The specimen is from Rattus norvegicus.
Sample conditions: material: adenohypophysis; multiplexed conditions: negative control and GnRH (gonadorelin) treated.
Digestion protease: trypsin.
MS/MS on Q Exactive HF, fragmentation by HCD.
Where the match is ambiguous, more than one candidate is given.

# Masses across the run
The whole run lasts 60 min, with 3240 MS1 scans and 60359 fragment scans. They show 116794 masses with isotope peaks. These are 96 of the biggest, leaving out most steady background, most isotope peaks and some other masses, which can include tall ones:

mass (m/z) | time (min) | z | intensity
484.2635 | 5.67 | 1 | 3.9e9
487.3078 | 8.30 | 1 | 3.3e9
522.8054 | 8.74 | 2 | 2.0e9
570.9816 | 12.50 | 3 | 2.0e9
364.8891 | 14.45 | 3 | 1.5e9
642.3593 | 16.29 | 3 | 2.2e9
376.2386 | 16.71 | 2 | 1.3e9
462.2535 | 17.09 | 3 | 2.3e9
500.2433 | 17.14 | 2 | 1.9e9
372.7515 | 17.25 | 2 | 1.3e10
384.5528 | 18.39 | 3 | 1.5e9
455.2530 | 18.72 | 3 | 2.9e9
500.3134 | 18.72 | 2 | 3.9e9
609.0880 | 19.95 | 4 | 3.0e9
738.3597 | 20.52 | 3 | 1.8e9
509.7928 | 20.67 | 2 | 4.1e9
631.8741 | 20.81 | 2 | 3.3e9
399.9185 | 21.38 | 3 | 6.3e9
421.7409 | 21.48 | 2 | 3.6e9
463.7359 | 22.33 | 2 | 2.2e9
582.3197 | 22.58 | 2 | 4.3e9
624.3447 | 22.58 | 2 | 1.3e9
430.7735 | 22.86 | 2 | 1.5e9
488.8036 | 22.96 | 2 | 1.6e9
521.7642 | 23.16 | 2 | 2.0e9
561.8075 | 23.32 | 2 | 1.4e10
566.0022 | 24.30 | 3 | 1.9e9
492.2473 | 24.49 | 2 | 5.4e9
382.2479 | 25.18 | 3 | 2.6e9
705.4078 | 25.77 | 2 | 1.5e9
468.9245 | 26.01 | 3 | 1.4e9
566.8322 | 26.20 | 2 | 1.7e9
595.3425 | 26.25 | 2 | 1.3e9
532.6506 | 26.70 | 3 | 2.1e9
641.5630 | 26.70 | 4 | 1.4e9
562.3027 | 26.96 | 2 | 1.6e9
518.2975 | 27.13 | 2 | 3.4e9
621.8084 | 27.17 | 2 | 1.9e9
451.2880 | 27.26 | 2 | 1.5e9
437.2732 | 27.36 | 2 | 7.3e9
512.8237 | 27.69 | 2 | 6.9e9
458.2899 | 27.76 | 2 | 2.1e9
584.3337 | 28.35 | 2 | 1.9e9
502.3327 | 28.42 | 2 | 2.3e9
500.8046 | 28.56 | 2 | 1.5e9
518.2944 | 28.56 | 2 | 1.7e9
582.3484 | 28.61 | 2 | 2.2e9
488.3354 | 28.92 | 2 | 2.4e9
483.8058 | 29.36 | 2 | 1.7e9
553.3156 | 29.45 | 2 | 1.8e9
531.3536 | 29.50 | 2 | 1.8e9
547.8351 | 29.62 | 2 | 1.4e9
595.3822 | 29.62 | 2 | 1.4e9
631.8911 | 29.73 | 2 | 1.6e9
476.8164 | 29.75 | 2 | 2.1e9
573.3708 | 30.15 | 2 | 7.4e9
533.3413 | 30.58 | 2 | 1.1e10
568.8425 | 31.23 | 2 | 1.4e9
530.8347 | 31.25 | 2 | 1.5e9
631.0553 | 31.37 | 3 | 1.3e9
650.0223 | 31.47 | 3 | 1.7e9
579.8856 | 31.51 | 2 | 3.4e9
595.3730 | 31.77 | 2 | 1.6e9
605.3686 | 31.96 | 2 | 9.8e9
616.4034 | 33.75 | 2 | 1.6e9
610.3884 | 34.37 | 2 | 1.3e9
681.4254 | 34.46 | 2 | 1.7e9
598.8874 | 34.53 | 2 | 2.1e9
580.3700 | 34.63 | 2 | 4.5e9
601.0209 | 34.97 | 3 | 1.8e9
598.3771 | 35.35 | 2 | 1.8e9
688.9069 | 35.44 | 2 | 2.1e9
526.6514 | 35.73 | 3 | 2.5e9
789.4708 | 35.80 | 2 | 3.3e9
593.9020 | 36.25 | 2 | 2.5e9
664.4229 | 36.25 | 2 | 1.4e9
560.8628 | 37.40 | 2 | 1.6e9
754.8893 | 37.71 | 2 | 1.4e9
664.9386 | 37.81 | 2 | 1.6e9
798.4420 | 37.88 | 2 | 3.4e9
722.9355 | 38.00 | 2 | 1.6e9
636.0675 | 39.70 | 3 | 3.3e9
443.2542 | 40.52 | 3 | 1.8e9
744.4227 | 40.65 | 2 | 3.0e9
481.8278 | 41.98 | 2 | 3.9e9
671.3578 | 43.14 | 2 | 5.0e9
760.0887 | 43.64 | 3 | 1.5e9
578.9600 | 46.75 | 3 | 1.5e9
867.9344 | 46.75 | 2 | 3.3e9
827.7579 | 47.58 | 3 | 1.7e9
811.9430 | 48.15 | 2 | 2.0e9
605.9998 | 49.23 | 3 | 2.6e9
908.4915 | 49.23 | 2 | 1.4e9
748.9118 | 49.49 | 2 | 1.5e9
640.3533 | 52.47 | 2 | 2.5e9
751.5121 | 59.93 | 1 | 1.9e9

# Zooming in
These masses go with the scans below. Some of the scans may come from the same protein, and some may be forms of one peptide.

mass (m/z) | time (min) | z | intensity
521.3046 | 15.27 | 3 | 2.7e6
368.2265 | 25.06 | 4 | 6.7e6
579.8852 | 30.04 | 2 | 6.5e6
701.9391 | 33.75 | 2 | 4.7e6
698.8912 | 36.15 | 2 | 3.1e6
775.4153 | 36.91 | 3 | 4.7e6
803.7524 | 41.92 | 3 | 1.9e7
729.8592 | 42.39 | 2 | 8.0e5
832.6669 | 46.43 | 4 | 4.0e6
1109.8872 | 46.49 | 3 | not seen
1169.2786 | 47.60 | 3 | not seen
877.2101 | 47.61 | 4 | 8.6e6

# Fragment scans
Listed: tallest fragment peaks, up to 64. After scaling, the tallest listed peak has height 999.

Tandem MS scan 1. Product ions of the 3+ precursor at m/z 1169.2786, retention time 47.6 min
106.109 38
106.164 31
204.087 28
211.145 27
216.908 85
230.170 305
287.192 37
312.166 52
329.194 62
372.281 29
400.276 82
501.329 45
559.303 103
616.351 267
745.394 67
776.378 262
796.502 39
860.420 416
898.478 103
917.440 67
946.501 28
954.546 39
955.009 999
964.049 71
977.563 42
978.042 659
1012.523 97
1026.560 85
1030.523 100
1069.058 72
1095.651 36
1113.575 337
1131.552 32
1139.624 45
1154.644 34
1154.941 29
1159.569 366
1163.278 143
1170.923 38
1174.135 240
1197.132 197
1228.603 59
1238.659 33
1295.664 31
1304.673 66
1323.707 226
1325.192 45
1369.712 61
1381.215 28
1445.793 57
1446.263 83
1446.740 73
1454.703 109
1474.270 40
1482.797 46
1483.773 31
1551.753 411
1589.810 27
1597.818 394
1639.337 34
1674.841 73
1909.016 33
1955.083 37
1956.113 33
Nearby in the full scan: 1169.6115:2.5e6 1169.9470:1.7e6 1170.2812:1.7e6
Candidate: [TMT6plex]-GLTDEDGLEPIIDK[TMT6plex]PPEDSQPLEMVGPR
Posterior probability: 0.99
From: Inter-alpha-trypsin inhibitor heavy chain H1 (Itih1, B2RYM3)
Explained peaks: internal-PI at 211.15, intact tag at 230.17, b1 at 287.19, y3-NH3 at 312.17, y3 at 329.19, a2 at 372.28, b2 at 400.28, b3 at 501.33, y5 at 559.30, b4 at 616.35, b5 at 745.39, y14^2 at 776.38, b6 at 860.42, y8 at 898.48, b7 at 917.44, y15-NH3^2 at 946.50, y15^2 at 955.01, b14^2 at 978.04, y16^2 at 1012.52, b8 at 1030.52, y17^2 at 1069.06, y10 at 1113.58, b17^2 at 1139.62, b9 at 1159.57, precursor-H2O^3 at 1163.28, y19^2 at 1174.14, b18^2 at 1197.13, y11 at 1228.60, y20^2 at 1238.66, b20-H2O^2 at 1295.66, b20^2 at 1304.67, y22^2 at 1323.71, b11 at 1369.71, y23^2 at 1381.22, y13 at 1454.70, b23^2 at 1474.27, b12 at 1482.80, y14 at 1551.75, b13 at 1597.82, y15 at 1909.02, b14 at 1955.08

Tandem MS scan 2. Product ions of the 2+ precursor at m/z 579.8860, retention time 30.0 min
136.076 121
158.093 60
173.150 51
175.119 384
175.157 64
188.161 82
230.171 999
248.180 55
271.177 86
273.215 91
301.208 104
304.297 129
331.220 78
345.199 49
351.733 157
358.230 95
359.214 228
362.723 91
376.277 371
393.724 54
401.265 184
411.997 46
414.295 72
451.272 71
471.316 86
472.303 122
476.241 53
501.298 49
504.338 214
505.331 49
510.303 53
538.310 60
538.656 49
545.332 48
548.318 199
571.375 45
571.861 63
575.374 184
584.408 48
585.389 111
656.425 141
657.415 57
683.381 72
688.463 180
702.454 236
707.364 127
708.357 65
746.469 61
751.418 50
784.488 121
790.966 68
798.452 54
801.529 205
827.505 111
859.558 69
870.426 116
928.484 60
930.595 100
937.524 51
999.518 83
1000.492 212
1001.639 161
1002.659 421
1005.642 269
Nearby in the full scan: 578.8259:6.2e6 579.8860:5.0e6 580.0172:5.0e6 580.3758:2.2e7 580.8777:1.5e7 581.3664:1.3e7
Candidate: [TMT6plex]-GALLQAK[TMT6plex]
Posterior probability: 0.80
From: Kinesin family member 16B (Kif16b, A0ABK0L5F9), if the peptide is right
Explained peaks: intact tag at 230.17, b2 at 358.23, y1 at 376.28, b3 at 471.32, precursor-NH3^2 at 571.38, y3 at 575.37, b4 at 584.41, y4 at 688.46, y5 at 801.53

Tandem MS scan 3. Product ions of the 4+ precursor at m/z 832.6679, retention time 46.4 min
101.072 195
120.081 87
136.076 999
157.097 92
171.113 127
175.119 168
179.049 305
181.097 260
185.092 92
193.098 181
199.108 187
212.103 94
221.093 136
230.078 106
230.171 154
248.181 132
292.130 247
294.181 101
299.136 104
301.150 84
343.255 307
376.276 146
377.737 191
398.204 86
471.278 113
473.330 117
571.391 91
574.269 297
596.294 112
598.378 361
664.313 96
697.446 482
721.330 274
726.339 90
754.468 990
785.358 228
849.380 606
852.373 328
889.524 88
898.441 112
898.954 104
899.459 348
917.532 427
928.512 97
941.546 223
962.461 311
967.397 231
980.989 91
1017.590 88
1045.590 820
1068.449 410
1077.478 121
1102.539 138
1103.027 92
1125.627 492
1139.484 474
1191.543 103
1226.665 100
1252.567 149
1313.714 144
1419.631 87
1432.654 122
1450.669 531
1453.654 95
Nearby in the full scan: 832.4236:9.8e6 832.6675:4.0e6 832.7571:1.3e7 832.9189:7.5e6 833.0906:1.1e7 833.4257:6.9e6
Candidate: [TMT6plex]-DTSSNDIN[Deamidated]GGVEPTPSNVSTPSPSADLLGLR
Posterior probability: 0.90
From: AP-2 complex subunit alpha (Ap2a1, A6JAU3)
Explained peaks: y1 at 175.12, intact tag at 230.17, y9^2 at 471.28, y5 at 571.39, b6 at 849.38, y9 at 941.55, b7 at 962.46, b8 at 1077.48, y11 at 1125.63, b10 at 1191.54, y12 at 1226.67, y13 at 1313.71, b12 at 1419.63

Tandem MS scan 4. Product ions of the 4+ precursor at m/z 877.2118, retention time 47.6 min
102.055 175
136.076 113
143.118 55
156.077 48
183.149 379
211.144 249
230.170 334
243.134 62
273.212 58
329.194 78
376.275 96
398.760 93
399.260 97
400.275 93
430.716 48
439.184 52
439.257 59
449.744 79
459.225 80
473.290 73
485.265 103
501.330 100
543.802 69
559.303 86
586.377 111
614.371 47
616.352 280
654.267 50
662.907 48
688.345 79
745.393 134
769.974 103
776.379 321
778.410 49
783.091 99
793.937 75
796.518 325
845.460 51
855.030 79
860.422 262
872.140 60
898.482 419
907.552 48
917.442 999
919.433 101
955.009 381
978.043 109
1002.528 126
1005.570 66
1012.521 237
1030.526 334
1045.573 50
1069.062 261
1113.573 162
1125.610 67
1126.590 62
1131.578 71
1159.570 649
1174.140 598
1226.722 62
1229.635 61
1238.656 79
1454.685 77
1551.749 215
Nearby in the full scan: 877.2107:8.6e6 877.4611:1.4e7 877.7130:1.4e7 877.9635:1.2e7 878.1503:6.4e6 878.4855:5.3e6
Same neutral mass as scan 1, at another charge and at about the same time. Shared peaks include that scan's y13, y14, y14^2, y15^2, y16^2, y17^2, y19^2 and y20^2.
Candidate: [TMT6plex]-GLTDEDGLEPIIDK[TMT6plex]PPEDSQPLEMVGPR
Posterior probability: 0.99
From: Inter-alpha-trypsin inhibitor heavy chain H1 (Itih1, B2RYM3)
Explained peaks: Imm-E at 102.06, internal-PI-CO at 183.15, internal-PI at 211.14, intact tag at 230.17, internal-LE at 243.13, y3 at 329.19, b2 at 400.28, internal-PPED at 439.18, internal-PIID at 439.26, y8^2 at 449.74, internal-DK[TMT6plex] at 473.29, b3 at 501.33, y5 at 559.30, internal-IDK[TMT6plex] at 586.38, b4 at 616.35, y6 at 688.35, b5 at 745.39, y14^2 at 776.38, y19^3 at 783.09, internal-PIIDK[TMT6plex] at 796.52, b6 at 860.42, y8 at 898.48, b7 at 917.44, y15^2 at 955.01, b14^2 at 978.04, a8 at 1002.53, y16^2 at 1012.52, b8 at 1030.53, y17^2 at 1069.06, y10 at 1113.57, y18^2 at 1125.61, a9 at 1131.58, b9 at 1159.57, y19^2 at 1174.14, y20^2 at 1238.66, y13 at 1454.69, y14 at 1551.75

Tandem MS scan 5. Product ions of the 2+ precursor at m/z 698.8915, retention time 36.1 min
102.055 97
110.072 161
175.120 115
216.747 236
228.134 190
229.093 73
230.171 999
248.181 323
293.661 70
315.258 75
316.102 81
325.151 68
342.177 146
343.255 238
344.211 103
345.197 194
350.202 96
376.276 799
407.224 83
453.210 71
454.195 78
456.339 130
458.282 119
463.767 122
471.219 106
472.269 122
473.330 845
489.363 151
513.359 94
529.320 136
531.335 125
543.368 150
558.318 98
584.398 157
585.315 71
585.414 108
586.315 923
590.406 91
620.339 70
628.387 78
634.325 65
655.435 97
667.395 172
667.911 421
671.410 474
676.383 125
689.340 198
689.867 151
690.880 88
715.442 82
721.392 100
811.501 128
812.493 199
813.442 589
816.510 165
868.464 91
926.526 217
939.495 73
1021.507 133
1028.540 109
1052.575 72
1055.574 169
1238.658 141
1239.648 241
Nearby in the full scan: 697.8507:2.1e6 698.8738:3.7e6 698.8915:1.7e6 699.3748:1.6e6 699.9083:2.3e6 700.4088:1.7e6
Candidate: [TMT6plex]-DLAFTEDK[TMT6plex]
Posterior probability: 0.99
From: Protein bassoon (Bsn, O88778)
Explained peaks: Imm-E at 102.06, intact tag at 230.17, b1 at 345.20, y1 at 376.28, b2 at 458.28, b3 at 529.32, y3 at 620.34, b4 at 676.38, y4 at 721.39, y5 at 868.46, y6 at 939.50, b7 at 1021.51, y7 at 1052.58

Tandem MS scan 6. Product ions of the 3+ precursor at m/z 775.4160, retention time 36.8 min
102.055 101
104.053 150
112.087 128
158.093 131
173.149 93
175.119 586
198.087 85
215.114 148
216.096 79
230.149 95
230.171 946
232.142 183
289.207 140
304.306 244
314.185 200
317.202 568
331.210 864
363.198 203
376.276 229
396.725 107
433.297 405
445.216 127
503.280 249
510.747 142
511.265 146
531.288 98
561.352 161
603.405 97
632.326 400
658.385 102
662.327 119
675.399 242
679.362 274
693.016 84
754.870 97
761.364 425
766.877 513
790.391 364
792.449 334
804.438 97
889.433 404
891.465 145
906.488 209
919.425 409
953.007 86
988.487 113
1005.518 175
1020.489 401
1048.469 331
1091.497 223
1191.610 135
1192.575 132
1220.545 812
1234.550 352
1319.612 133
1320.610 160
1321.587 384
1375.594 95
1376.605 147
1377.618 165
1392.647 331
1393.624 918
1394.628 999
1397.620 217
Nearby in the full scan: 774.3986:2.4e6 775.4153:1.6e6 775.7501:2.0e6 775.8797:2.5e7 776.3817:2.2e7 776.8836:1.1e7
Candidate: [TMT6plex]-TYNALNNLSVNSENQGK[TMT6plex]
Posterior probability: 0.99
From: Armadillo repeat-containing X-linked protein 1 (Armcx1, Q5U310)
Explained peaks: Imm-E at 102.06, intact tag at 230.17, y1 at 376.28, y2 at 433.30, y3 at 561.35, b4-NH3 at 662.33, y4 at 675.40, b4 at 679.36, b5 at 792.45, y5 at 804.44, y6 at 891.47, b6 at 906.49, y7-NH3 at 988.49, y7 at 1005.52, y9 at 1191.61

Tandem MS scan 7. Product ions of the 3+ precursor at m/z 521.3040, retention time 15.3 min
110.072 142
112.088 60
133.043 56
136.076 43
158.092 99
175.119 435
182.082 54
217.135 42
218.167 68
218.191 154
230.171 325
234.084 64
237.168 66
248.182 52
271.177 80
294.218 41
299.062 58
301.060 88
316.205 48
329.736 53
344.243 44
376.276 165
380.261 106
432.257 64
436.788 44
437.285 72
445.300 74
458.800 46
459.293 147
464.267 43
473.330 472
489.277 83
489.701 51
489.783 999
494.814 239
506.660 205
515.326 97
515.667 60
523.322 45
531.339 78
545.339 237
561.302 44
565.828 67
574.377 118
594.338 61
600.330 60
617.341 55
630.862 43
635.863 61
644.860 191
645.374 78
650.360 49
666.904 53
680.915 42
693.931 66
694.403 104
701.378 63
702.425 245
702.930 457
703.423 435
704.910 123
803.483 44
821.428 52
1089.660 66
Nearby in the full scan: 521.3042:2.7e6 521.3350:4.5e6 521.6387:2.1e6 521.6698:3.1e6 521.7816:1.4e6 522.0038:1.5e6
Candidate: [TMT6plex]-VK[TMT6plex]GEEEGTVR
Posterior probability: 0.99
From: Glutamate-rich 3 (Erich3, A0A8I6G9B4)
Explained peaks: Imm-R-NH3 at 112.09, y1-NH3 at 158.09, y1 at 175.12, intact tag at 230.17, y4 at 432.26, b4^2 at 436.79, y5 at 561.30, b6^2 at 565.83, b7^2 at 594.34, y9^2 at 617.34, b8-H2O^2 at 635.86, b8^2 at 644.86, b9^2 at 694.40

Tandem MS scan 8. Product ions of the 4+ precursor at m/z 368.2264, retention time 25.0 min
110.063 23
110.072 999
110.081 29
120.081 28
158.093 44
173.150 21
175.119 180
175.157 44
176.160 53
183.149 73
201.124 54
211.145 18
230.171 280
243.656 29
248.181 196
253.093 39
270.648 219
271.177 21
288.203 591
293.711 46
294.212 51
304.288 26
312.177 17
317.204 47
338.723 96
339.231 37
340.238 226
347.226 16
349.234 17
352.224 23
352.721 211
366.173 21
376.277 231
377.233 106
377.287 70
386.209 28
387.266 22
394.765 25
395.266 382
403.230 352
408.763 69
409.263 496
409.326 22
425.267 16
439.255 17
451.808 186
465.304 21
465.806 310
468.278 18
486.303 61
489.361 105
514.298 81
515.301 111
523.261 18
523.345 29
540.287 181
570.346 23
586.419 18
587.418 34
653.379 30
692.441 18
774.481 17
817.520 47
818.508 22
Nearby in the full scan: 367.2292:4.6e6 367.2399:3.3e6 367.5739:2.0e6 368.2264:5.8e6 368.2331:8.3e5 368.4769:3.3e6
Candidate: [TMT6plex]-K[TMT6plex]TEDHLLR
Posterior probability: 0.25
From: Myelin oligodendrocyte glycoprotein (Mog, A0ABK0M7F9), if the peptide is right
Explained peaks: Imm-H at 110.07, y1-NH3 at 158.09, y1 at 175.12, intact tag at 230.17, y2-NH3 at 271.18, y2 at 288.20, b3^2 at 409.26, y5 at 653.38, b3 at 817.52

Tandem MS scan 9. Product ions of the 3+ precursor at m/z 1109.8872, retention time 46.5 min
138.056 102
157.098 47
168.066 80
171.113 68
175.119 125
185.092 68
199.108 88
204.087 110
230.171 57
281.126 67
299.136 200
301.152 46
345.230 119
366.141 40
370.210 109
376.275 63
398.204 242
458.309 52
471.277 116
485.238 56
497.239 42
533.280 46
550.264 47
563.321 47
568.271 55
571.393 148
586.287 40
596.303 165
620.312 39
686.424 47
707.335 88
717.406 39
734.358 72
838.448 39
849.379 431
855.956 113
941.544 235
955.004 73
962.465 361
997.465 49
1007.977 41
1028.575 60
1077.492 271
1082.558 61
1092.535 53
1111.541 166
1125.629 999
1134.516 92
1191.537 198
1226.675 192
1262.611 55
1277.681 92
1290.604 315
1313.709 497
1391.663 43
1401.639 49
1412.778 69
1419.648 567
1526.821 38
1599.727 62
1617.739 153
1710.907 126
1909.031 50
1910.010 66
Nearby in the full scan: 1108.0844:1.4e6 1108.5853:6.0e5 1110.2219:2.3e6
The same neutral mass as scan 3, in a different charge state and at about the same time. Shared peaks include that scan's b12, y1, y5, y9, y9^2, y11, y12 and y13.
Candidate: [TMT6plex]-DTSSNDIN[Deamidated]GGVEPTPSNVSTPSPSADLLGLR
Posterior probability: 0.99
From: AP-2 complex subunit alpha (Ap2a1, A6JAU3)
Explained peaks: internal-GV at 157.10, internal-LG at 171.11, y1 at 175.12, internal-PS at 185.09, internal-PT at 199.11, intact tag at 230.17, internal-PSN-H2O at 281.13, internal-PSN at 299.14, internal-SNV at 301.15, internal-PSNV at 398.20, y4 at 458.31, y9^2 at 471.28, internal-PSNVS at 485.24, internal-PTPSN at 497.24, b3 at 533.28, y11^2 at 563.32, y5 at 571.39, internal-PSNVST at 586.29, internal-PTPSNV at 596.30, b4 at 620.31, y6 at 686.42, b5 at 734.36, b6 at 849.38, y17^2 at 855.96, y9 at 941.54, y19^2 at 955.00, b7 at 962.47, y10 at 1028.58, b8 at 1077.49, y11 at 1125.63, b9 at 1134.52, b10 at 1191.54, y12 at 1226.68, a11 at 1262.61, b11 at 1290.60, y13 at 1313.71, b12-H2O at 1401.64, y14 at 1412.78, b12 at 1419.65, y15 at 1526.82, b14-H2O at 1599.73, b14 at 1617.74, y17 at 1710.91

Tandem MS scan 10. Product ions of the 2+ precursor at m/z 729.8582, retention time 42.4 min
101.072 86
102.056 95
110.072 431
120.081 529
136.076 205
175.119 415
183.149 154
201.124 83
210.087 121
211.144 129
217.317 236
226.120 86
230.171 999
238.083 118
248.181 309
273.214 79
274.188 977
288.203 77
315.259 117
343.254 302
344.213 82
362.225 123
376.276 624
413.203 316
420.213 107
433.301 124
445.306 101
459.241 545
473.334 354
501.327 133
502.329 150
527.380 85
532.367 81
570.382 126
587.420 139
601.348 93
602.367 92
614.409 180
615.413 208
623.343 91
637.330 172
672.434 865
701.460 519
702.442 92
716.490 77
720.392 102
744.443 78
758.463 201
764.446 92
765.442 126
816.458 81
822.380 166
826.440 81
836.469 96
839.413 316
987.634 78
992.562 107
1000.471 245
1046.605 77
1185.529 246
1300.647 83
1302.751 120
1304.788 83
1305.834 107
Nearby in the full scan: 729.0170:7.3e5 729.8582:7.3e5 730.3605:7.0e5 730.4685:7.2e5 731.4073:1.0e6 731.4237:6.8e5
Candidate: [TMT6plex]-NN[Deamidated]FTDFTDVR
Posterior probability: 0.99
From: Adenosine 5'-monophosphoramidase HINT3 (Hint3, Q8K3P7)
Explained peaks: Imm-F at 120.08, y1 at 175.12, intact tag at 230.17, y2 at 274.19, b1 at 344.21, b2 at 459.24, y5 at 637.33, b5 at 822.38, y8 at 1000.47, b8 at 1185.53

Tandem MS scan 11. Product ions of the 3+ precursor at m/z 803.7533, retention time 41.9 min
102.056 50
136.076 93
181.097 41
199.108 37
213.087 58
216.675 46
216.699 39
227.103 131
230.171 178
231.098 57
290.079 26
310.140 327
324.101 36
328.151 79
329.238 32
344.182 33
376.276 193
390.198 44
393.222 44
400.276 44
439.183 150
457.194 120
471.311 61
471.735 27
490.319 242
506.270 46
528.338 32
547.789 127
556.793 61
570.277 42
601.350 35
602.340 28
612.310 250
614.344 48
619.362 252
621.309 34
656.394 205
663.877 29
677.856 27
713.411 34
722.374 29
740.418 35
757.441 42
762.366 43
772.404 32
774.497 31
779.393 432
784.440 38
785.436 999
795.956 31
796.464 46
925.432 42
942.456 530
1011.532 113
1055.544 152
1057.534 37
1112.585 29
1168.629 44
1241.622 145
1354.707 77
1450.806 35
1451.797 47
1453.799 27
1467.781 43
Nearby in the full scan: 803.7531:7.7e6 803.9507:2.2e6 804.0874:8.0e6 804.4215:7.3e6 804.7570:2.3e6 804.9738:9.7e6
Candidate: [TMT6plex]-VAAGQEPETELLYC[Carbamidomethyl]ENK[TMT6plex]
Posterior probability: 0.99
From: Adenosine 5'-monophosphoramidase HINT3 (Hint3, Q8K3P7)
Explained peaks: Imm-E at 102.06, Imm-Y at 136.08, internal-EP-CO at 199.11, internal-ET-H2O at 213.09, internal-EP at 227.10, intact tag at 230.17, internal-ET at 231.10, internal-C[Carbamidomethyl]E at 290.08, internal-PET-H2O at 310.14, internal-YC[Carbamidomethyl] at 324.10, internal-PET at 328.15, b1 at 329.24, internal-TEL at 344.18, y1 at 376.28, y4^2 at 390.20, b2 at 400.28, internal-EPET at 457.19, b3 at 471.31, y5^2 at 471.74, y2 at 490.32, b4 at 528.34, internal-PETEL at 570.28, y3-H2O at 601.35, y3-NH3 at 602.34, y3 at 619.36, b5 at 656.39, a6 at 757.44, y4-NH3 at 762.37, y4 at 779.39, b6 at 785.44, y5-NH3 at 925.43, y5 at 942.46, b8 at 1011.53, y6 at 1055.54, b9 at 1112.59, y7 at 1168.63, b10 at 1241.62, b11 at 1354.71, b12 at 1467.78

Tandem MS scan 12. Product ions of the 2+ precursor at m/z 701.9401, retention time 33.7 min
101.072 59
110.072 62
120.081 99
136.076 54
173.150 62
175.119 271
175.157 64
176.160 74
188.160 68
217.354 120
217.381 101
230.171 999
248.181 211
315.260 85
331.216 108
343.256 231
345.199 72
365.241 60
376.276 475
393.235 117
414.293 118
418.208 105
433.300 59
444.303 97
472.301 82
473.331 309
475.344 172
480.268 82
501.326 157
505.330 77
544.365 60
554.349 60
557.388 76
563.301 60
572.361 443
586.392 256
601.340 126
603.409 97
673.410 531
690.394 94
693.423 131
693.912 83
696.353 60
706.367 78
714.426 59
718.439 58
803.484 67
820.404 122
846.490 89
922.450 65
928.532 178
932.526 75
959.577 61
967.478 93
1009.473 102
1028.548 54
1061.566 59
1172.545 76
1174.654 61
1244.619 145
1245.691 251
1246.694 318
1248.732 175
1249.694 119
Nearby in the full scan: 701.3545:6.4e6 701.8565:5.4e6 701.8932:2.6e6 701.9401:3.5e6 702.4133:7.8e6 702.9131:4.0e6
Candidate: [TMT6plex]-TLLQQDVK[TMT6plex]
Posterior probability: 0.99
From: Selenoprotein K (Selenok, P59798)
Explained peaks: Imm-Q at 101.07, intact tag at 230.17, b1 at 331.22, y1 at 376.28, b2 at 444.30, y2 at 475.34, b3 at 557.39, y3-H2O at 572.36, precursor-NH3^2 at 693.42, y5 at 846.49, b6 at 928.53, y6 at 959.58
Likely co-fragmented peptide: [TMT6plex]-YSPENFPYR, 2+, precursor 701.36. Ions: y1 at 175.12, b2 at 480.27, b4 at 706.37, b5 at 820.40, y7 at 922.45, b6 at 967.48, y8 at 1009.47

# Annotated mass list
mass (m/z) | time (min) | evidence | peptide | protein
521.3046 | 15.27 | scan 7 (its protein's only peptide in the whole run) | [TMT6plex]-VK[TMT6plex]GEEEGTVR | Erich3 (rests on one peptide)
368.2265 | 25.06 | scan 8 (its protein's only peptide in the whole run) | [TMT6plex]-K[TMT6plex]TEDHLLR (only a guess) | Mog, if the peptide is right (rests on one peptide)
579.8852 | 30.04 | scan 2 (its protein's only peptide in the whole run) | [TMT6plex]-GALLQAK[TMT6plex] (uncertain) | Kif16b, if the peptide is right (rests on one peptide)
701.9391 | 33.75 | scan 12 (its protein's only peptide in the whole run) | [TMT6plex]-TLLQQDVK[TMT6plex] | Selenok (rests on one peptide)
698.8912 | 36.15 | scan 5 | [TMT6plex]-DLAFTEDK[TMT6plex] | Bsn
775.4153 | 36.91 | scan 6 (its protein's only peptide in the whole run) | [TMT6plex]-TYNALNNLSVNSENQGK[TMT6plex] | Armcx1 (rests on one peptide)
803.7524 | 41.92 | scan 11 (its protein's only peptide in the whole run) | [TMT6plex]-VAAGQEPETELLYC[Carbamidomethyl]ENK[TMT6plex] | Hint3 (rests on one peptide)
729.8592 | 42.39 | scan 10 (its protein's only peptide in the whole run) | [TMT6plex]-NN[Deamidated]FTDFTDVR | Hint3 (rests on one peptide)
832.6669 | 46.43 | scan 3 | [TMT6plex]-DTSSNDIN[Deamidated]GGVEPTPSNVSTPSPSADLLGLR | Ap2a1
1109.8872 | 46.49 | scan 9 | [TMT6plex]-DTSSNDIN[Deamidated]GGVEPTPSNVSTPSPSADLLGLR | Ap2a1
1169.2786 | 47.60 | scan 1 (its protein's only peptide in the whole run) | [TMT6plex]-GLTDEDGLEPIIDK[TMT6plex]PPEDSQPLEMVGPR | Itih1 (rests on one peptide)
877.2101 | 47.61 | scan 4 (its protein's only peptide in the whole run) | [TMT6plex]-GLTDEDGLEPIIDK[TMT6plex]PPEDSQPLEMVGPR | Itih1 (rests on one peptide)

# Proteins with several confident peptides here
- Scans 10 and 11: 2 peptides of Adenosine 5'-monophosphoramidase HINT3 (Hint3, Q8K3P7). These scans cover residues 46-62 and 114-123 of its 175 residues.